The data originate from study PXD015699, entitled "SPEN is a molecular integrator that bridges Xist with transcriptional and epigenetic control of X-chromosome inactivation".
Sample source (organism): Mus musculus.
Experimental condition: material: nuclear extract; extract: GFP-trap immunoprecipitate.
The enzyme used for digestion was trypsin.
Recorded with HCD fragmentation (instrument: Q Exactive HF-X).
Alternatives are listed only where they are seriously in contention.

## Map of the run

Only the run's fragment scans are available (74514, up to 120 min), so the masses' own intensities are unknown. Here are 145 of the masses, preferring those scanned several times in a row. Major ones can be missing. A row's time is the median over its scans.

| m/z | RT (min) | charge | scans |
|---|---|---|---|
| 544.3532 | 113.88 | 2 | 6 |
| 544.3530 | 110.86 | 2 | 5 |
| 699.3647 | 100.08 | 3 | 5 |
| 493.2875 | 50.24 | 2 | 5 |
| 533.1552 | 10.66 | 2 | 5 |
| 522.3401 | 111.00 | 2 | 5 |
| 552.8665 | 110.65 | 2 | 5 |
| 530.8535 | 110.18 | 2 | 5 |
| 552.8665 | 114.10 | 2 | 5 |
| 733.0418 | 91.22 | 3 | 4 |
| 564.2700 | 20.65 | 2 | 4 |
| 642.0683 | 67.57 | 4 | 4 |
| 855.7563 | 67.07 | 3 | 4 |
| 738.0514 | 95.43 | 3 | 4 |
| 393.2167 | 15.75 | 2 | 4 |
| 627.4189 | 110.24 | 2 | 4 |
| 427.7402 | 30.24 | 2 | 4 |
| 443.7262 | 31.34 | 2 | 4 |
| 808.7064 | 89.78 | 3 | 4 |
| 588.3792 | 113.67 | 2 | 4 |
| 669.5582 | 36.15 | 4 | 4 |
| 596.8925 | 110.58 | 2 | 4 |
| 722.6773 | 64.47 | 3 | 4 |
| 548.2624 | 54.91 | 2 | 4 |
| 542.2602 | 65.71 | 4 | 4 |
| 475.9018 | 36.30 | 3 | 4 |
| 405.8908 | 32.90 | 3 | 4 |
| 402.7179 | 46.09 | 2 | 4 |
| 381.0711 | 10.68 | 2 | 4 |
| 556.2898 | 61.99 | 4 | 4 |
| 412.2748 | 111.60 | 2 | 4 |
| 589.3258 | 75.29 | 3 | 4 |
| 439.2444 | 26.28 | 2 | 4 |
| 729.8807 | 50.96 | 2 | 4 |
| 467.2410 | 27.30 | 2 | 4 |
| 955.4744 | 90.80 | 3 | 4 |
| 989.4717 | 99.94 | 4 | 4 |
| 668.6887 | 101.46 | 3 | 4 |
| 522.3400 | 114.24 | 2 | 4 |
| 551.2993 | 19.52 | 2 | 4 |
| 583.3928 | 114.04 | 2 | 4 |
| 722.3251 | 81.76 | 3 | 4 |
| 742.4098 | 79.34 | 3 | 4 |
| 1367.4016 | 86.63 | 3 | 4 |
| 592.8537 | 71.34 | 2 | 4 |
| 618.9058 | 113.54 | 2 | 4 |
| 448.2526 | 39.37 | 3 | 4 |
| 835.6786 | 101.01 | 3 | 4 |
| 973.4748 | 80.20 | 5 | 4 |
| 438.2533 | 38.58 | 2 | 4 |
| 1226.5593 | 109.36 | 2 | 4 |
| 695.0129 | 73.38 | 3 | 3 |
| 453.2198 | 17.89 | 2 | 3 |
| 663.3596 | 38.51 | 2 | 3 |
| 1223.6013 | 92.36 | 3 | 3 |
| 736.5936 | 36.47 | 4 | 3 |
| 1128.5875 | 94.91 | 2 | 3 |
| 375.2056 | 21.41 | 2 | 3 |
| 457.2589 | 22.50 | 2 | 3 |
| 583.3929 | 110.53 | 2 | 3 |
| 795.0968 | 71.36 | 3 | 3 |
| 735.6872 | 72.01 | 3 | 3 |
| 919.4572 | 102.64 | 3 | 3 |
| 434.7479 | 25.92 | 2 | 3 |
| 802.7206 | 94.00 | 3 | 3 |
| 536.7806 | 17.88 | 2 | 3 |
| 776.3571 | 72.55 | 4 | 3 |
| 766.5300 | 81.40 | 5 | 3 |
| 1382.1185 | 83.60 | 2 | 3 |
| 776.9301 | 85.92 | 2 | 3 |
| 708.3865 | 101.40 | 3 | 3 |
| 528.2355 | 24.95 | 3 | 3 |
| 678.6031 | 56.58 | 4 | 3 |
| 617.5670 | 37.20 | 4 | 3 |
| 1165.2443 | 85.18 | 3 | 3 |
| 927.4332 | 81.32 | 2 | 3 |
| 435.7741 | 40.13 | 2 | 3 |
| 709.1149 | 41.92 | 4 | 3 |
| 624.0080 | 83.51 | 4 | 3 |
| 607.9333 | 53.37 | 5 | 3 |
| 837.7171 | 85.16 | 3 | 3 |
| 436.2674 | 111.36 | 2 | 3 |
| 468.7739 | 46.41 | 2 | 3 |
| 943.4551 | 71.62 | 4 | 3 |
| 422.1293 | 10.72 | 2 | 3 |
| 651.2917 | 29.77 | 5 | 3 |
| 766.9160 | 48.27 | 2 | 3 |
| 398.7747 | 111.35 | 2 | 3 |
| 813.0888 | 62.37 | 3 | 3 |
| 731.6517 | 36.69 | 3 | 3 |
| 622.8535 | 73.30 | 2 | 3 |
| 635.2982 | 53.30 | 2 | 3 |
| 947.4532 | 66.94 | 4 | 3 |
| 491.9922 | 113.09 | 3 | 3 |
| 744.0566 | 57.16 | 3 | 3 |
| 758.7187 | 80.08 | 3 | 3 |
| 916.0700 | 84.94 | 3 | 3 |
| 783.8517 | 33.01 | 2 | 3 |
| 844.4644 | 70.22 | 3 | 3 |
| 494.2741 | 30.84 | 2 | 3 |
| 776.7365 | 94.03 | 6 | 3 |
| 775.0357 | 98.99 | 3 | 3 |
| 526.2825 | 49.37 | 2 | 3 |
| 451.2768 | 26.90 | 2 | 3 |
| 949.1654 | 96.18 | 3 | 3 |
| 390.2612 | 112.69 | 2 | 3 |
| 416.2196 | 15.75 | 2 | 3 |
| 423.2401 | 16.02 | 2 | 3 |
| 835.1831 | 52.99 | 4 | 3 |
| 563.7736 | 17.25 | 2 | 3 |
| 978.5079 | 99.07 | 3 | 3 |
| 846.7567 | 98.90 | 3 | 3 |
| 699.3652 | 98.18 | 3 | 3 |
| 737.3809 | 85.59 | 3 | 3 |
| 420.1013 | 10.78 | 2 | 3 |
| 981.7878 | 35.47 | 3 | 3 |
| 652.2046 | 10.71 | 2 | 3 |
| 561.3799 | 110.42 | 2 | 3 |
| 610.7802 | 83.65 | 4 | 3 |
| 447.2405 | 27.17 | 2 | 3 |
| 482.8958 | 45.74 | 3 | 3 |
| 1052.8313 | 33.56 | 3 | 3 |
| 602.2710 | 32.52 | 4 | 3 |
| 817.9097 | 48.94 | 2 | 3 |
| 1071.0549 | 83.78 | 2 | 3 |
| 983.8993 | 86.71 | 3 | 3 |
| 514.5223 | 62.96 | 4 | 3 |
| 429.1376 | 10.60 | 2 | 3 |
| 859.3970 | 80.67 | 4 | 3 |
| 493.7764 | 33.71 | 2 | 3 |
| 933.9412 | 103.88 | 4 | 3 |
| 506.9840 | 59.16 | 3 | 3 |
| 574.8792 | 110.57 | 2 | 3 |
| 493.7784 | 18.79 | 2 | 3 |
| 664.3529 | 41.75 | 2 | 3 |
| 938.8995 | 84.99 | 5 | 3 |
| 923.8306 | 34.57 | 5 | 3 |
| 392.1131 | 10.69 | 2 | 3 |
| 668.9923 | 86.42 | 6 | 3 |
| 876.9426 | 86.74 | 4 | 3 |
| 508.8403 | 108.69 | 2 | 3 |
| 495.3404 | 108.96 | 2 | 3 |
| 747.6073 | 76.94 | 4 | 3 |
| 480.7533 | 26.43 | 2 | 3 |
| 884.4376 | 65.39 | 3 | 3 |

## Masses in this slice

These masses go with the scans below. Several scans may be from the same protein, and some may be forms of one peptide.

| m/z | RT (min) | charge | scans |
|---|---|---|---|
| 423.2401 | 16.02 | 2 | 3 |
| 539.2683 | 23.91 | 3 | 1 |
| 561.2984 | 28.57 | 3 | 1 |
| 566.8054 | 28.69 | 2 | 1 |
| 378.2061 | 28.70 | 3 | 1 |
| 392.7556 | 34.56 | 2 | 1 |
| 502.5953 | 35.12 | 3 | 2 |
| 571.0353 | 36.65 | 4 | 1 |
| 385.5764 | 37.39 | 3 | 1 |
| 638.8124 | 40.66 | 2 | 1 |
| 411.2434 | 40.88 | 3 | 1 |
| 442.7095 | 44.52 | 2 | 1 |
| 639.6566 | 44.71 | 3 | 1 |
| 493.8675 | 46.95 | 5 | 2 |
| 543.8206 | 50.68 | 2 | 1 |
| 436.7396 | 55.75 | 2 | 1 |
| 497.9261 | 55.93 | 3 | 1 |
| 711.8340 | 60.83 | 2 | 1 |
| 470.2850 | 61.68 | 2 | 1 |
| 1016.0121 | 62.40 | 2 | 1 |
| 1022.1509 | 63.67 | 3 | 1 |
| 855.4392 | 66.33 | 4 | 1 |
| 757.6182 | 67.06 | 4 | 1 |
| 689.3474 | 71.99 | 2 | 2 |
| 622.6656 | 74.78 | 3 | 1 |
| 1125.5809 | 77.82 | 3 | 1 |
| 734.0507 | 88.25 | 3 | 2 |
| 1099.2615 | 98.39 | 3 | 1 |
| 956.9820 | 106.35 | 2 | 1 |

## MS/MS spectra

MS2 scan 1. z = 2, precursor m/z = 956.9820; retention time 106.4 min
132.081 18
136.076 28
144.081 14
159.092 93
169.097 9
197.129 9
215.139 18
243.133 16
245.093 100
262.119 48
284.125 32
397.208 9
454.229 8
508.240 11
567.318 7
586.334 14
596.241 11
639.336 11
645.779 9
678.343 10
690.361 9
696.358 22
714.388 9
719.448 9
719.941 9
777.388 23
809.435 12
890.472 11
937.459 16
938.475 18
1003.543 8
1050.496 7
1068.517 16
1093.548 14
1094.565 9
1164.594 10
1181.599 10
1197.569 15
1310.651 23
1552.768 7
Annotation: 159.092 (immonium W) | 169.097 (internal-PA) | 215.139 (a2) | 243.133 (b2) | 262.119 (y2) | 284.125 (internal-PAD) | 397.208 (internal-LPAD) | 454.229 (internal-PADLG) | 508.240 (b5-H2O) | 567.318 (internal-PADLGL) | 639.336 (b6) | 678.343 (b7-H2O) | 696.358 (b7) | 809.435 (b8) | 938.475 (b9) | 1197.569 (b12) | 1310.651 (b13) | 1552.768 (b15)
Call: ELPADLGLESGDLIEVWG (99%)

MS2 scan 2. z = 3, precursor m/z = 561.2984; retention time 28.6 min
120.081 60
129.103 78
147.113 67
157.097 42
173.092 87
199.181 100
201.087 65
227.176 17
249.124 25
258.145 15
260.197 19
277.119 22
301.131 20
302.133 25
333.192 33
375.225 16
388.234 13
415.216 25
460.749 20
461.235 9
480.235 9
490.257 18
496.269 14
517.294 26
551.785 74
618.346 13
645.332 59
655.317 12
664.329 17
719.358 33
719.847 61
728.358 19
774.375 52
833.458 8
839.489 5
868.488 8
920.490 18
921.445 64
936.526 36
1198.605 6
Annotation: 129.103 (y1-H2O) | 147.113 (y1) | 199.181 (a2) | 227.176 (b2) | 258.145 (y2-H2O) | 375.225 (y3) | 618.346 (y5) | 645.332 (b11-H2O²⁺) | 655.317 (y11-H2O²⁺) | 664.329 (y11²⁺) | 719.358 (y12-H2O²⁺) | 719.847 (y12-NH3²⁺) | 728.358 (y12²⁺) | 868.488 (y7) | 1198.605 (y10)
Call: LIQESDQHLKDVEK (99%)

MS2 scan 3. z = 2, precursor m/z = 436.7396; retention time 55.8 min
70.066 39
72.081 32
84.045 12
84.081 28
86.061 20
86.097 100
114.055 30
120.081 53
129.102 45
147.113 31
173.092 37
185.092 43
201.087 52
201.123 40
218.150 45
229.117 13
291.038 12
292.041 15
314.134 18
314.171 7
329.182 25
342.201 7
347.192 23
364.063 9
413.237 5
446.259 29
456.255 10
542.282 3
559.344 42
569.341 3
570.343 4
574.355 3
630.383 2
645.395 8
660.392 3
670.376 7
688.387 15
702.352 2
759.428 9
Annotation: 72.081 (immonium V) | 84.045 (immonium E-H2O) | 84.081 (immonium K-NH3) | 86.061 (a1) | 86.097 (immonium L/I) | 114.055 (b1) | 129.102 (y1-H2O) | 147.113 (y1) | 173.092 (internal-AE-CO) | 185.092 (b2) | 201.087 (internal-AE) | 201.123 (y2-NH3) | 218.150 (y2) | 229.117 (internal-VE) | 314.134 (b3) | 314.171 (internal-AEL) | 329.182 (y3-H2O) | 342.201 (internal-ELV) | 347.192 (y3) | 413.237 (internal-AELV) | 446.259 (y4) | 559.344 (y5) | 670.376 (y6-H2O) | 688.387 (y6) | 759.428 (y7)
Call: [Acetyl]-AAELVEAK (99%)

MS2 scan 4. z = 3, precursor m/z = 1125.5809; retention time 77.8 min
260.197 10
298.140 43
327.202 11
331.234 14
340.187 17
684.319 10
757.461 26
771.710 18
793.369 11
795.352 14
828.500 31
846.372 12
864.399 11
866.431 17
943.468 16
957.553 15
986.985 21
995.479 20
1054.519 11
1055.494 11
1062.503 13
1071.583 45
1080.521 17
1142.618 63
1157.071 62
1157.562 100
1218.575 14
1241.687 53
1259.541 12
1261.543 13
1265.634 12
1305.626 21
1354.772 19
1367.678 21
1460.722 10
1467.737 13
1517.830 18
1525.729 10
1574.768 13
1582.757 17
Annotation: 260.197 (y2) | 327.202 (b3) | 331.234 (y3) | 757.461 (y7) | 828.500 (y8) | 864.399 (b17-NH3²⁺) | 957.553 (y9) | 1054.519 (b10-H2O) | 1055.494 (b10-NH3) | 1071.583 (y10) | 1142.618 (y11) | 1241.687 (y12) | 1265.634 (b24-NH3²⁺) | 1354.772 (y13) | 1517.830 (y14) | 1525.729 (b15-NH3)
Call: QVVESVGNQMGVGKESDIYIVANEAGQQLALK (90%)

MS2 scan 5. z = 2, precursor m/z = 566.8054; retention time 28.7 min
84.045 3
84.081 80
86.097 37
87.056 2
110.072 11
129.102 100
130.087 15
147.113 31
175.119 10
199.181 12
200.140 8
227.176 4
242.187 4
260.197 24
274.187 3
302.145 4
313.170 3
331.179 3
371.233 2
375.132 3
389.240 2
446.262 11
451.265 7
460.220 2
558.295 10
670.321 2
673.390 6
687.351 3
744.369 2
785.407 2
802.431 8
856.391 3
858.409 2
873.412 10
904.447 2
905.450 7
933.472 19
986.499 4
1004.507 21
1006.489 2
Annotation: 84.045 (immonium E-H2O) | 84.081 (immonium K-NH3) | 86.097 (immonium L/I) | 87.056 (immonium N) | 129.102 (y1-H2O) | 130.087 (y1-NH3) | 147.113 (y1) | 200.140 (b2) | 242.187 (y2-H2O) | 260.197 (y2) | 313.170 (b3-H2O) | 331.179 (b3) | 371.233 (y3-H2O) | 375.132 (internal-MEN) | 389.240 (y3) | 446.262 (y4) | 460.220 (b4) | 558.295 (prec-NH3²⁺) | 670.321 (b6-NH3) | 673.390 (y6) | 687.351 (b6) | 744.369 (b7) | 785.407 (y7-NH3) | 802.431 (y7) | 856.391 (b8-NH3) | 873.412 (b8) | 933.472 (y8) | 986.499 (b9) | 1004.507 (y9)
Call: KAMENIGELK (99%)

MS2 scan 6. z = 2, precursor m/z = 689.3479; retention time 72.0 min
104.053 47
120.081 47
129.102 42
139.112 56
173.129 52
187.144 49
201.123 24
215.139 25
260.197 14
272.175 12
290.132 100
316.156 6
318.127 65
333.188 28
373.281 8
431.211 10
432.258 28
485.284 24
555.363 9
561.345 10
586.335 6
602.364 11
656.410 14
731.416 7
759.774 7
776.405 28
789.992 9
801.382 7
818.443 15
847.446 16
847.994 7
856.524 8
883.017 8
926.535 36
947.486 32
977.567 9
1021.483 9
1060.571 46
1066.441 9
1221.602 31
Annotation: 104.053 (immonium M) | 129.102 (y1-H2O) | 260.197 (y2) | 290.132 (a2) | 318.127 (b2) | 373.281 (y3) | 431.211 (b3) | 561.345 (y5) | 818.443 (y7) | 947.486 (y8) | 1060.571 (y9)
Call: MWLEEQGMILK (99%)

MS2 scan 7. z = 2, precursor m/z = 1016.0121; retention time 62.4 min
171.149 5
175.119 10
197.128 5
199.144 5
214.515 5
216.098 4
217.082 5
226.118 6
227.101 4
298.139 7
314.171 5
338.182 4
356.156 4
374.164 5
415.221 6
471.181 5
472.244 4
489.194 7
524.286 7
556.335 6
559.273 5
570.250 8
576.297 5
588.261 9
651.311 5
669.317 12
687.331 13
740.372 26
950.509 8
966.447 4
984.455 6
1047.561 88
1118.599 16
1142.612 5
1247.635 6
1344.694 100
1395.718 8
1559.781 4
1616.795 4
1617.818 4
Annotation: 171.149 (a2) | 175.119 (y1) | 199.144 (b2) | 216.098 (internal-SQ) | 217.082 (internal-DT) | 226.118 (internal-QP) | 227.101 (internal-PE) | 298.139 (internal-PEA) | 314.171 (b3) | 338.182 (y2) | 374.164 (internal-TGSQ) | 415.221 (b4) | 472.244 (b5) | 524.286 (y9²⁺) | 559.273 (b6) | 669.317 (b7-H2O) | 687.331 (b7) | 740.372 (y6) | 950.509 (y8) | 966.447 (b10-H2O) | 984.455 (b10) | 1047.561 (y9) | 1118.599 (y10) | 1247.635 (y11) | 1344.694 (y12) | 1559.781 (y14) | 1616.795 (y15)
Call: VVDTGSQPEAPPLPAAYYR (99%)

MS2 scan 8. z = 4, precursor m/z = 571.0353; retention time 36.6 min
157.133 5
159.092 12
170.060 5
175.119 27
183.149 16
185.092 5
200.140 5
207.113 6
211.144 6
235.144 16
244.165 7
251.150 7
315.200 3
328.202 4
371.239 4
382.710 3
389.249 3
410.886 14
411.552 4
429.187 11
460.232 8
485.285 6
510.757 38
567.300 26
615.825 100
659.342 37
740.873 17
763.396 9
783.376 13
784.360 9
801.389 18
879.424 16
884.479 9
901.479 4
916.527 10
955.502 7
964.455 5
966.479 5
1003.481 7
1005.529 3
Annotation: 175.119 (y1) | 659.342 (b13²⁺) | 740.873 (b14²⁺) | 783.376 (y7-H2O) | 784.360 (y7-NH3) | 801.389 (y7) | 964.455 (y8)
Call: [Gln->pyro-Glu]-QSLGSHGVVLEINYSSSIHDR (60%)

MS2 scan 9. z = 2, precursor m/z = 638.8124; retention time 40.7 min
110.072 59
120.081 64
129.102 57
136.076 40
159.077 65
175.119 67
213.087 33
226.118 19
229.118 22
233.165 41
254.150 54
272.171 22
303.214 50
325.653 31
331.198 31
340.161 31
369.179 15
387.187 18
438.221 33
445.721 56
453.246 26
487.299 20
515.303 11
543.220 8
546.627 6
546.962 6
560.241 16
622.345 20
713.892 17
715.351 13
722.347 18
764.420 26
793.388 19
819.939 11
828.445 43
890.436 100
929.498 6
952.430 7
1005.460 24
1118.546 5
Annotation: 129.102 (y1-H2O) | 136.076 (immonium Y) | 159.077 (b2) | 254.150 (b3-H2O) | 331.198 (y3) | 369.179 (b4-H2O) | 387.187 (b4) | 445.721 (y8²⁺) | 722.347 (y6) | 793.388 (y7) | 890.436 (y8) | 1005.460 (y9) | 1118.546 (y10)
Call: GTLDPANYNPSK (99%)

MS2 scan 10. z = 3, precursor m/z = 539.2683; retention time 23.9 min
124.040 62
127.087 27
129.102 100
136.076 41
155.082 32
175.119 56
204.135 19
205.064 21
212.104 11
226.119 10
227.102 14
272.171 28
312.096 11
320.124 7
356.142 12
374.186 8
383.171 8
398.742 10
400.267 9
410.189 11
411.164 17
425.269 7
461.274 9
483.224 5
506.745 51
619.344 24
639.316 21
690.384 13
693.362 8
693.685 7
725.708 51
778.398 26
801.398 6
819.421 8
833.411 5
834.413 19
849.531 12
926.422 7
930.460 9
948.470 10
Annotation: 129.102 (y1-H2O) | 204.135 (y2) | 461.274 (y5) | 483.224 (b4-NH3) | 619.344 (y7) | 690.384 (y8) | 801.398 (y9-H2O) | 819.421 (y9) | 926.422 (b8) | 930.460 (y10-H2O) | 948.470 (y10)
Call: KENQAPEEAGTSGLGK (90%)

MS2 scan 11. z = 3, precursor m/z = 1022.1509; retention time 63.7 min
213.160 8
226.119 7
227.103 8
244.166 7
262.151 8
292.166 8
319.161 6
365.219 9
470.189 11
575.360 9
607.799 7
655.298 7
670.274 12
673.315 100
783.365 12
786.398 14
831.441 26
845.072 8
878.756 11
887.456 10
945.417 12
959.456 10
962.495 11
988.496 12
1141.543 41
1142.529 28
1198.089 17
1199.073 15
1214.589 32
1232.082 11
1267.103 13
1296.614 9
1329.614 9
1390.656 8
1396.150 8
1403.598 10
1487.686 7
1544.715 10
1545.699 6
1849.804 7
Annotation: 213.160 (b2) | 226.119 (internal-PGA) | 227.103 (internal-PE) | 292.166 (internal-YK) | 319.161 (y3) | 470.189 (internal-PGAED) | 575.360 (b5) | 607.799 (y12²⁺) | 655.298 (y7-H2O) | 673.315 (y7) | 786.398 (y8) | 988.496 (y10) | 1214.589 (y12) | 1329.614 (y13) | 1487.686 (y15) | 1544.715 (y16)
Call: VIYKAPSENWAMEGGTDPETTLPGAEDGK isolated at M+1 (90%)

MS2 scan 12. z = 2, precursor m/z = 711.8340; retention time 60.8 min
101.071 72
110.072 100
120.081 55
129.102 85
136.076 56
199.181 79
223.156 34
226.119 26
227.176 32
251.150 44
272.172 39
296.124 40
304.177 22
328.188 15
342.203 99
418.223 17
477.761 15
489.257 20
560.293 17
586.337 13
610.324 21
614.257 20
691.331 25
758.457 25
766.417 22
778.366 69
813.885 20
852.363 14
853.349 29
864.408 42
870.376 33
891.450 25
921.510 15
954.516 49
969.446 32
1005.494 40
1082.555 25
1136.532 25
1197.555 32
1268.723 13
Annotation: 101.071 (immonium Q) | 418.223 (y3) | 489.257 (y4) | 560.293 (y5) | 691.331 (y6) | 778.366 (y7) | 891.450 (y8) | 1005.494 (y9) | 1136.532 (y10)
Call: ASQMNLSMAAWGR (99%)

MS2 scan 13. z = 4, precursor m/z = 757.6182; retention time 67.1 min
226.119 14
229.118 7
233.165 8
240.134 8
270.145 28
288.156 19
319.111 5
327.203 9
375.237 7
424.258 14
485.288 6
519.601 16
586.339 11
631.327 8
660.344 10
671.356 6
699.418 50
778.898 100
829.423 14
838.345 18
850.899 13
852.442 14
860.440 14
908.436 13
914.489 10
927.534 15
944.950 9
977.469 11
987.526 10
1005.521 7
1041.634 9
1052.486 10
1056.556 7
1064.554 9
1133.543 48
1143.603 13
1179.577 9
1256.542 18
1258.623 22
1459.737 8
Annotation: 226.119 (internal-PQ) | 229.118 (internal-DI) | 270.145 (b3-H2O) | 288.156 (b3) | 327.203 (internal-PTK) | 375.237 (y3) | 424.258 (internal-PPTK) | 519.601 (y13³⁺) | 631.327 (y10²⁺) | 778.898 (y13²⁺) | 829.423 (y14²⁺) | 908.436 (y7) | 1133.543 (y9) | 1256.542 (b12) | 1459.737 (y12)
Call: SSLMPQHSLGCDITPPTKPQWSMELSR isolated at M+1 (90%)

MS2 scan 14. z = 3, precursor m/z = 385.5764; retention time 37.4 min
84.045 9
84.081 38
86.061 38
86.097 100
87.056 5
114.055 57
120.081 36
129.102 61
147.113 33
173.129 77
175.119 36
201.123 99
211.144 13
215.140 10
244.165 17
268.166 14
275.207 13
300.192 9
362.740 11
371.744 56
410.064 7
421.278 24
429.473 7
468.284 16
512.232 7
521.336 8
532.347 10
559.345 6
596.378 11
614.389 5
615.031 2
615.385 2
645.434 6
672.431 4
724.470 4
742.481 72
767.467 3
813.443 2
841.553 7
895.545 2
Annotation: 84.045 (immonium E-H2O) | 84.081 (immonium K-NH3) | 86.061 (a1) | 86.097 (immonium L/I) | 114.055 (b1) | 129.102 (y1-H2O) | 147.113 (y1) | 173.129 (internal-SL-CO) | 201.123 (internal-SL) | 211.144 (internal-PL) | 275.207 (y2) | 300.192 (internal-SLV) | 362.740 (y6-H2O²⁺) | 371.744 (y6²⁺) | 421.278 (y7²⁺) | 468.284 (internal-PLKE) | 521.336 (y9²⁺) | 532.347 (y4) | 596.378 (internal-PLKEK) | 645.434 (y5) | 724.470 (y6-H2O) | 742.481 (y6) | 841.553 (y7)
Call: [Acetyl]-ASLVPLKEKK (99%)

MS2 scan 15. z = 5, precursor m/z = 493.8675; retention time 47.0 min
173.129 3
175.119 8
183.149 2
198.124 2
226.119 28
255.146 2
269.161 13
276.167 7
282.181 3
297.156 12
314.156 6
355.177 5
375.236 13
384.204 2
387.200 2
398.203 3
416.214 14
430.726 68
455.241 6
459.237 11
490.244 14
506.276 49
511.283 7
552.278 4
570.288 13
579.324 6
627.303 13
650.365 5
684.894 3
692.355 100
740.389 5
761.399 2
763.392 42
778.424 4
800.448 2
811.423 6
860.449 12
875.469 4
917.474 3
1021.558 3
Annotation: 175.119 (y1) | 198.124 (b2-H2O) | 255.146 (y2-NH3) | 269.161 (b3-H2O) | 282.181 (internal-PLA) | 314.156 (y5²⁺) | 398.203 (b8²⁺) | 416.214 (b4) | 490.244 (y4) | 511.283 (y9²⁺) | 552.278 (b6-H2O) | 570.288 (b6) | 579.324 (internal-PRPLD) | 627.303 (y5) | 740.389 (y6) | 800.448 (y14²⁺) | 811.423 (y7) | 1021.558 (y9)
Call: KSAEPGPQAPRPLDPLALHSMPR (90%)
Further peaks fit a co-eluting peptide: AGPAWMVTR (2+, m/z 494.76): 226.119 (b3) | 276.167 (y2) | 297.156 (b4) | 375.236 (y3) | 506.276 (y4) | 692.355 (y5) | 763.392 (y6) | 860.449 (y7)

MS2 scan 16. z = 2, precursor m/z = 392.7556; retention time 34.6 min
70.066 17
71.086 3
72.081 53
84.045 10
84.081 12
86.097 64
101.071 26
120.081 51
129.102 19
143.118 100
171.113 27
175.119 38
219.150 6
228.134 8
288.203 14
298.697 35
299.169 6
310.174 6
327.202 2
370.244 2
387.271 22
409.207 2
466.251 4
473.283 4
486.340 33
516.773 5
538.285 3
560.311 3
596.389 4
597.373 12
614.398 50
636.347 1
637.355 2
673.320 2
Annotation: 72.081 (immonium V) | 84.045 (immonium Q-NH3) | 86.097 (immonium L/I) | 101.071 (immonium Q) | 143.118 (a2) | 171.113 (b2) | 175.119 (y1) | 228.134 (internal-VQ) | 288.203 (y2) | 299.169 (b3) | 327.202 (internal-VQV) | 370.244 (y3-NH3) | 387.271 (y3) | 486.340 (y4) | 597.373 (y5-NH3) | 614.398 (y5)
Call: AVQVVLR (99%)

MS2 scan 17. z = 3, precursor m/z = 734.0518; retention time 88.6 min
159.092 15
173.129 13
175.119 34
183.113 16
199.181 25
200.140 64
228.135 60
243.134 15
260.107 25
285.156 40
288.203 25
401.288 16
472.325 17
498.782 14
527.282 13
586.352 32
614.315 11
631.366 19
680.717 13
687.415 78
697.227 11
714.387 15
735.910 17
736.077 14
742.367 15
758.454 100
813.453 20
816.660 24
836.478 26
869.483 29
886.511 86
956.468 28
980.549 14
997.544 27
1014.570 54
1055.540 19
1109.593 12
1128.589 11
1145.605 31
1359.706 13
Annotation: 175.119 (y1) | 200.140 (a2) | 228.135 (b2) | 243.134 (internal-IE) | 260.107 (internal-MQ) | 285.156 (b3) | 288.203 (y2) | 401.288 (y3) | 472.325 (y4) | 498.782 (y9-H2O²⁺) | 527.282 (b5) | 614.315 (b6) | 687.415 (y6) | 742.367 (b7) | 758.454 (y7) | 869.483 (y8-NH3) | 886.511 (y8) | 956.468 (b9) | 997.544 (y9-NH3) | 1014.570 (y9) | 1055.540 (b10) | 1128.589 (y10-NH3) | 1145.605 (y10) | 1359.706 (y12)
Call: NLGIESQVDVMQQATNAILR (99%)

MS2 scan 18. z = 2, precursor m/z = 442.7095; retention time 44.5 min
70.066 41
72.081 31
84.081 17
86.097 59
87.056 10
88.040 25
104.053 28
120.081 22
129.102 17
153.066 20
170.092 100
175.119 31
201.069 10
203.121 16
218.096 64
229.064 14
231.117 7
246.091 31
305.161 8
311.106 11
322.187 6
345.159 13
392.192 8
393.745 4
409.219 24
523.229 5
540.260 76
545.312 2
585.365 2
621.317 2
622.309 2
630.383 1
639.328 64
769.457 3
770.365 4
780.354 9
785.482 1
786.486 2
Annotation: 72.081 (immonium V) | 87.056 (a1) | 104.053 (immonium M) | 120.081 (immonium F) | 175.119 (y1) | 203.121 (internal-MV-CO) | 218.096 (a2) | 229.064 (b2-NH3) | 231.117 (internal-MV) | 246.091 (b2) | 305.161 (y2-NH3) | 322.187 (y2) | 345.159 (b3) | 392.192 (y3-NH3) | 409.219 (y3) | 523.229 (y4-NH3) | 540.260 (y4) | 621.317 (y5-H2O) | 639.328 (y5) | 770.365 (y6)
Call: NMVMSFR (99%)

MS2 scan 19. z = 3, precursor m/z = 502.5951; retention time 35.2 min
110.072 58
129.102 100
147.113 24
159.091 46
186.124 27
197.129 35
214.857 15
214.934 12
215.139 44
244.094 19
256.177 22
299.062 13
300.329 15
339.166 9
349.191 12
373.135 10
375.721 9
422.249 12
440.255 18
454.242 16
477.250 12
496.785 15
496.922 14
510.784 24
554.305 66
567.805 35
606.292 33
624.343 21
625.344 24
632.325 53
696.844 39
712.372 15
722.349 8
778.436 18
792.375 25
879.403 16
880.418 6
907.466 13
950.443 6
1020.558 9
Annotation: 256.177 (y2-H2O) | 454.242 (y8²⁺) | 496.922 (prec-NH3³⁺) | 510.784 (y9²⁺) | 567.805 (y10²⁺) | 907.466 (y8) | 1020.558 (y9)
Call: KDQNLSKESAMVR (40%)

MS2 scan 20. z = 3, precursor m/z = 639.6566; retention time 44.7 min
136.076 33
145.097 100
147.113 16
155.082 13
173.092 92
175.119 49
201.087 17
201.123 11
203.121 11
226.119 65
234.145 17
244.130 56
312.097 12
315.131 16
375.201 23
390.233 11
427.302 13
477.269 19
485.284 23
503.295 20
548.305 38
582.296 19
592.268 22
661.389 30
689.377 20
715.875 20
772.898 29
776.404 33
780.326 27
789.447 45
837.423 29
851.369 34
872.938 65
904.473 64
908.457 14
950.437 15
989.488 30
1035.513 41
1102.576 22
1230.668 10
Annotation: 145.097 (a2) | 155.082 (b2-H2O) | 173.092 (b2) | 175.119 (y1) | 201.087 (internal-AE) | 226.119 (b3-H2O) | 244.130 (b3) | 315.131 (internal-AEN) | 375.201 (y3) | 485.284 (y4-H2O) | 503.295 (y4) | 582.296 (y15³⁺) | 715.875 (y12²⁺) | 772.898 (y13²⁺) | 837.423 (y14²⁺) | 872.938 (y15²⁺) | 908.457 (y16²⁺) | 989.488 (y8) | 1102.576 (y9) | 1230.668 (y10)
Call: TAAENAEKIEDELKAER (99%)
Further peaks fit a co-eluting peptide: GSVMDGAIASGVSK (2+, m/z 639.82): 147.113 (y1) | 234.145 (y2) | 390.233 (y4) | 477.269 (y5) | 548.305 (y6) | 661.389 (y7) | 789.447 (y9) | 904.473 (y10) | 1035.513 (y11)

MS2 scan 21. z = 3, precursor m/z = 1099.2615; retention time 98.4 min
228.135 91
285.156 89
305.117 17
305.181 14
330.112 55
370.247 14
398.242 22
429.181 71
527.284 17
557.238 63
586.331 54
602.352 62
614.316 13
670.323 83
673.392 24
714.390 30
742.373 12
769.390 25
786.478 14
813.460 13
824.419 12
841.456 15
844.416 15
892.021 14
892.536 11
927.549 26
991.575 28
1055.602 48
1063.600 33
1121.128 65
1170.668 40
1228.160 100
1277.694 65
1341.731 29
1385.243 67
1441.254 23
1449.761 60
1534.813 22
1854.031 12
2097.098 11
Against scan 17, this peptide measures about 1095.63 Da heavier. Shared peaks include that scan's b2, b3, b5, b6 and b7.
Annotation: 228.135 (b2) | 285.156 (b3) | 305.181 (y3) | 370.247 (a4) | 398.242 (b4) | 527.284 (b5) | 602.352 (y6) | 614.316 (b6) | 673.392 (y7) | 742.373 (b7) | 786.478 (y8) | 824.419 (b8-NH3) | 841.456 (b8) | 892.021 (y18²⁺) | 927.549 (y19²⁺) | 991.575 (y20²⁺) | 1055.602 (y21²⁺) | 1121.128 (y22²⁺) | 1170.668 (y23²⁺) | 1228.160 (y24²⁺) | 1277.694 (y25²⁺) | 1341.731 (y26²⁺) | 1385.243 (y27²⁺) | 1441.254 (y28-NH3²⁺) | 1449.761 (y28²⁺) | 1534.813 (y30²⁺)
Call: NLGIESQVDVMQQATNAILRGGTILAPTVSAK (99%)

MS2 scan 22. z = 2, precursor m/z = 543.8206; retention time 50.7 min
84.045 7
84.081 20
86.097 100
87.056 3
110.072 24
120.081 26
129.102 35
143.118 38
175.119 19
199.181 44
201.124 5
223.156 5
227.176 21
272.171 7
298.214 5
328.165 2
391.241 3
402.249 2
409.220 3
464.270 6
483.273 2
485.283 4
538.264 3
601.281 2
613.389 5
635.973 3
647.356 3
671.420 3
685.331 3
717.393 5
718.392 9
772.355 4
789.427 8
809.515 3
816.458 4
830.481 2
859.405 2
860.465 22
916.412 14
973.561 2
Annotation: 84.045 (immonium Q-NH3) | 84.081 (immonium K-NH3) | 86.097 (immonium L/I) | 129.102 (y1-H2O) | 199.181 (a2) | 227.176 (b2) | 298.214 (b3) | 328.165 (internal-AQQ) | 391.241 (y3) | 647.356 (y5) | 718.392 (y6) | 789.427 (y7) | 860.465 (y8) | 973.561 (y9)
Call: LLAAAQQMLK (99%)
Further peaks fit a co-eluting peptide: GIGSSFESFR (2+, m/z 543.77): 175.119 (y1) | 409.220 (y3) | 538.264 (y4) | 685.331 (y5) | 916.412 (y8)

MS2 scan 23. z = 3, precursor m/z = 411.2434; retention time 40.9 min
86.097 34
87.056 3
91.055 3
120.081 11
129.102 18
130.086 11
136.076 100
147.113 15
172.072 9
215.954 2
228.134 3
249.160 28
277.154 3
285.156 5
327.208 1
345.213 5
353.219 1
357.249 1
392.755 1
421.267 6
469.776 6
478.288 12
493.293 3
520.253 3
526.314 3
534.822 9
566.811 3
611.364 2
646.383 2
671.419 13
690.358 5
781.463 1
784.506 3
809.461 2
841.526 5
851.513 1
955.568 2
Annotation: 86.097 (immonium L/I) | 87.056 (immonium N) | 129.102 (y1-H2O) | 130.086 (y1-NH3) | 136.076 (immonium Y) | 147.113 (y1) | 172.072 (internal-NG) | 228.134 (internal-LN) | 249.160 (a2) | 277.154 (b2) | 285.156 (internal-LNG) | 345.213 (y3) | 392.755 (y7²⁺) | 421.267 (y8²⁺) | 469.776 (y9-NH3²⁺) | 478.288 (y9²⁺) | 526.314 (y10-NH3²⁺) | 671.419 (y6) | 784.506 (y7) | 841.526 (y8) | 955.568 (y9)
Call: YLNGLGRLPTK (99%)

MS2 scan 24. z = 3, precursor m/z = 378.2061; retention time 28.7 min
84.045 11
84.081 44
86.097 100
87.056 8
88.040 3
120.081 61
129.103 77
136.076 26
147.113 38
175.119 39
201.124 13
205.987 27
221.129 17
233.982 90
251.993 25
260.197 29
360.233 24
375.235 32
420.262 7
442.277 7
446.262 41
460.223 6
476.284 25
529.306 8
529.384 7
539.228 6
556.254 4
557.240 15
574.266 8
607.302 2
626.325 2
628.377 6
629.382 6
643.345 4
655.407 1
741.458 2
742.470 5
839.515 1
The same neutral mass as scan 5, at another charge and at about the same time. Recurring here: that scan's b4, y1, y2 and y4.
Annotation: 84.045 (immonium E-H2O) | 84.081 (immonium K-NH3) | 86.097 (immonium L/I) | 87.056 (immonium N) | 129.103 (y1-H2O) | 147.113 (y1) | 260.197 (y2) | 446.262 (y4) | 460.223 (b4) | 556.254 (b5-H2O) | 557.240 (b5-NH3) | 574.266 (b5)
Call: KAMENIGELK (99%)

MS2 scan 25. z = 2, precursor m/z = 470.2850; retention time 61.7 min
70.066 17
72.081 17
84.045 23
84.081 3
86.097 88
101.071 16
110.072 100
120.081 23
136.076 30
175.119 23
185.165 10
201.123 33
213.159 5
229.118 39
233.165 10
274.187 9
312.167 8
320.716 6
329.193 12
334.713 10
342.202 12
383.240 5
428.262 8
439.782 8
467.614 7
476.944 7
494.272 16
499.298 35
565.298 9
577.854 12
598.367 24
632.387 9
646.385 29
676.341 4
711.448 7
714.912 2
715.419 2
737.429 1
Annotation: 70.066 (immonium P) | 72.081 (immonium V) | 86.097 (immonium L/I) | 175.119 (y1) | 185.165 (internal-LV-CO) | 201.123 (a2) | 213.159 (internal-LV) | 229.118 (b2) | 312.167 (y3-NH3) | 329.193 (y3) | 342.202 (b3) | 428.262 (y4) | 499.298 (y5) | 598.367 (y6) | 711.448 (y7)
Call: DLLVAVPGR (99%)

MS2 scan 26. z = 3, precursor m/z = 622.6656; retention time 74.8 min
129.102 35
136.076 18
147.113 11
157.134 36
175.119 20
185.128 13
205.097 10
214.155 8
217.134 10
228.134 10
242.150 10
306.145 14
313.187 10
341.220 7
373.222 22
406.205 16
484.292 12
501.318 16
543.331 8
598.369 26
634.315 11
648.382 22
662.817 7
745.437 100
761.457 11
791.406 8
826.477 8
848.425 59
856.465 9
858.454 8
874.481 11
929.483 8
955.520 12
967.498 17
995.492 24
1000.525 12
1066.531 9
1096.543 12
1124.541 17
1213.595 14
Annotation: 129.102 (y1-H2O) | 147.113 (y1) | 157.134 (a2) | 185.128 (b2) | 313.187 (b3) | 662.817 (y11-NH3²⁺) | 761.457 (y6) | 1066.531 (y9) | 1213.595 (y10)
Call: ALQLVQFDCSPELFKK (90%)
Further peaks fit a co-eluting peptide: LRVDYSGGFEPFNVLR (3+, m/z 623.66): 175.119 (y1) | 484.292 (b4) | 501.318 (y4) | 648.382 (y5) | 745.437 (y6) | 791.406 (b7) | 848.425 (b8) | 874.481 (y7) | 995.492 (b9) | 1124.541 (b10)

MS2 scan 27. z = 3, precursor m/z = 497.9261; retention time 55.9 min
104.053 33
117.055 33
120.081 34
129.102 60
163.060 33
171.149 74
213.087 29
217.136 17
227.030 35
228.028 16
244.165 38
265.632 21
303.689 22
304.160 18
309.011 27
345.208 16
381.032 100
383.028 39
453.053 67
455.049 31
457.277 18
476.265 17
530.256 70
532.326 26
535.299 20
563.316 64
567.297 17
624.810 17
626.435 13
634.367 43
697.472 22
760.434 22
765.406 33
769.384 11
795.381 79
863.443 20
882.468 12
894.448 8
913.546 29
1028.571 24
Annotation: 265.632 (y4²⁺) | 304.160 (y2) | 530.256 (y4) | 532.326 (b4) | 760.434 (b6) | 863.443 (b7)
Call: RYLVLDCVPEER (90%)
Further peaks fit a co-eluting peptide: GVLHQVMVPDSEALRIPK (4+, m/z 498.03): 244.165 (y2) | 535.299 (b5) | 626.435 (y5) | 634.367 (b6) | 697.472 (y6) | 765.406 (b7) | 913.546 (y8) | 1028.571 (y9)

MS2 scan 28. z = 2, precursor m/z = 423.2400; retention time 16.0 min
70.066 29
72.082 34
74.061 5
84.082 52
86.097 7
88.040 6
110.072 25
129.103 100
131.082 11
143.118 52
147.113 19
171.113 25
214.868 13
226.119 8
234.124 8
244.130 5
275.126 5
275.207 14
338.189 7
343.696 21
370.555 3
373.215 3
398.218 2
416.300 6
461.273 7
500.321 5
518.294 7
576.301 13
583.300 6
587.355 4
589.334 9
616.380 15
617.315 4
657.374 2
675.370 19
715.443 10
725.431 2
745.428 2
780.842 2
Annotation: 72.082 (immonium V) | 84.082 (immonium K-NH3) | 88.040 (immonium D) | 129.103 (y1-H2O) | 143.118 (a2) | 147.113 (y1) | 171.113 (b2) | 275.207 (y2) | 338.189 (y6²⁺) | 461.273 (y4) | 576.301 (y5) | 675.370 (y6)
Call: AVVDADKK (95%) / GLVDLSNK (5%)

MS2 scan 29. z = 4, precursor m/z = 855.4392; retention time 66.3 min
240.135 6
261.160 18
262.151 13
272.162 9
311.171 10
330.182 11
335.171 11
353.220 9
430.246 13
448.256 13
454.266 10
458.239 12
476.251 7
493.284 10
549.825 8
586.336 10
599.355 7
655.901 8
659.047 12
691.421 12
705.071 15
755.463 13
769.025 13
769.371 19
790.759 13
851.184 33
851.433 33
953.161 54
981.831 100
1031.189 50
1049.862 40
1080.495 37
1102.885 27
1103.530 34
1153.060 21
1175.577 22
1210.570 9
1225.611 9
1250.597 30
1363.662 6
Annotation: 272.162 (b3) | 311.171 (b4-H2O) | 448.256 (a5) | 458.239 (b5-H2O) | 476.251 (b5) | 493.284 (y8²⁺) | 549.825 (y9²⁺) | 599.355 (y10²⁺) | 655.901 (y11²⁺) | 659.047 (y17³⁺) | 691.421 (y12²⁺) | 790.759 (y20³⁺) | 851.184 (prec-NH3⁴⁺) | 851.433 (prec-NH3⁴⁺ M+1) | 981.831 (y25³⁺) | 1049.862 (y27³⁺)
Call: LGTGFSDEELEEHHQSLQALVLPTPRPYVR (90%)

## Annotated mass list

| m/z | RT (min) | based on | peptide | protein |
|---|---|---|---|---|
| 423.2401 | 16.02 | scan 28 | AVVDADKK | Ddx46 |
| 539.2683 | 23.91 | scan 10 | KENQAPEEAGTSGLGK | Pclaf |
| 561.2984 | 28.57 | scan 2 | LIQESDQHLKDVEK | Tcerg1 |
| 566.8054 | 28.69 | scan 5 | KAMENIGELK | Ddx46 |
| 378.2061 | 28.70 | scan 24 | KAMENIGELK | Ddx46 |
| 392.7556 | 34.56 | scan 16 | AVQVVLR | Pias4 |
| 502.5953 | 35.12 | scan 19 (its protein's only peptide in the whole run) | KDQNLSKESAMVR (only a guess) | Mmel1, if the peptide is right (rests on one peptide) |
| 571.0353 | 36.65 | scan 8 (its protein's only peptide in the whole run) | [Gln->pyro-Glu]-QSLGSHGVVLEINYSSSIHDR (uncertain) | Mitd1, if the peptide is right (rests on one peptide) |
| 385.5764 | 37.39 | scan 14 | [Acetyl]-ASLVPLKEKK | Atp5mf |
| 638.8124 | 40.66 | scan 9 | GTLDPANYNPSK | Lig1 |
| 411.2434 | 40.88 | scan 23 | YLNGLGRLPTK | Pias4 |
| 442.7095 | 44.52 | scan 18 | NMVMSFR | Pias4 |
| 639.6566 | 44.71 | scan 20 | TAAENAEKIEDELKAER | Lrrfip2 |
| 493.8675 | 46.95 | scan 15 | KSAEPGPQAPRPLDPLALHSMPR | Pias4 |
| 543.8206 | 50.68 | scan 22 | LLAAAQQMLK | Pkn3 |
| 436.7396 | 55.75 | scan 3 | [Acetyl]-AAELVEAK | Pias4 |
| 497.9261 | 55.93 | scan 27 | RYLVLDCVPEER | Tcerg1 |
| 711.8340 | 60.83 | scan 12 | ASQMNLSMAAWGR | Pkn3 |
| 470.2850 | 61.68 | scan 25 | DLLVAVPGR | Pkn3 |
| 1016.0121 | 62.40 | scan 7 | VVDTGSQPEAPPLPAAYYR | Brpf3 |
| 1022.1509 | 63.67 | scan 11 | VIYKAPSENWAMEGGTDPETTLPGAEDGK isolated at M+1 | - |
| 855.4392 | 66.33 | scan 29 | LGTGFSDEELEEHHQSLQALVLPTPRPYVR | Lig1 |
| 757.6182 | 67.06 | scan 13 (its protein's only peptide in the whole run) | SSLMPQHSLGCDITPPTKPQWSMELSR isolated at M+1 | Taf2 (rests on one peptide) |
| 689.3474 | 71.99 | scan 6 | MWLEEQGMILK | Lig1 |
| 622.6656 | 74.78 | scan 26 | ALQLVQFDCSPELFKK | Pias4 |
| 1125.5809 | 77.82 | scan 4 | QVVESVGNQMGVGKESDIYIVANEAGQQLALK | Riok2 |
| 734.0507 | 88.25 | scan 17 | NLGIESQVDVMQQATNAILR | Ddx46 |
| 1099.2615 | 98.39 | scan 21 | NLGIESQVDVMQQATNAILRGGTILAPTVSAK | Ddx46 |
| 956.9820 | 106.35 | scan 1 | ELPADLGLESGDLIEVWG | Nfatc2ip |

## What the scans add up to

- Scans 2 and 27: 2 peptides of Transcription elongation regulator 1 (Tcerg1, Q8CGF7). These scans cover residues 1038-1051 and 1058-1069 of its 1100 residues.
- Scans 3, 15, 16, 18, 23 and 26: 6 peptides of E3 SUMO-protein ligase PIAS4 (Pias4, Q9JM05). These scans cover residues 2-16, 42-57, 69-91, 108-118 and 181-187 of its 507 residues.
- Scans 5, 17, 21, 24 and 28: 4 peptides of Probable ATP-dependent RNA helicase DDX46 (Ddx46, Q569Z5). These scans cover residues 177-186, 273-280 and 864-895 of its 1032 residues.
- Scans 6, 9 and 29: 3 peptides of DNA ligase 1 (Lig1, P37913). These scans cover residues 257-268, 492-502 and 794-823 of its 916 residues.
- Scans 12, 22 and 25: 3 peptides of Serine/threonine-protein kinase N3 (Pkn3, Q8K045). These scans cover residues 134-143, 283-291 and 437-449 of its 878 residues.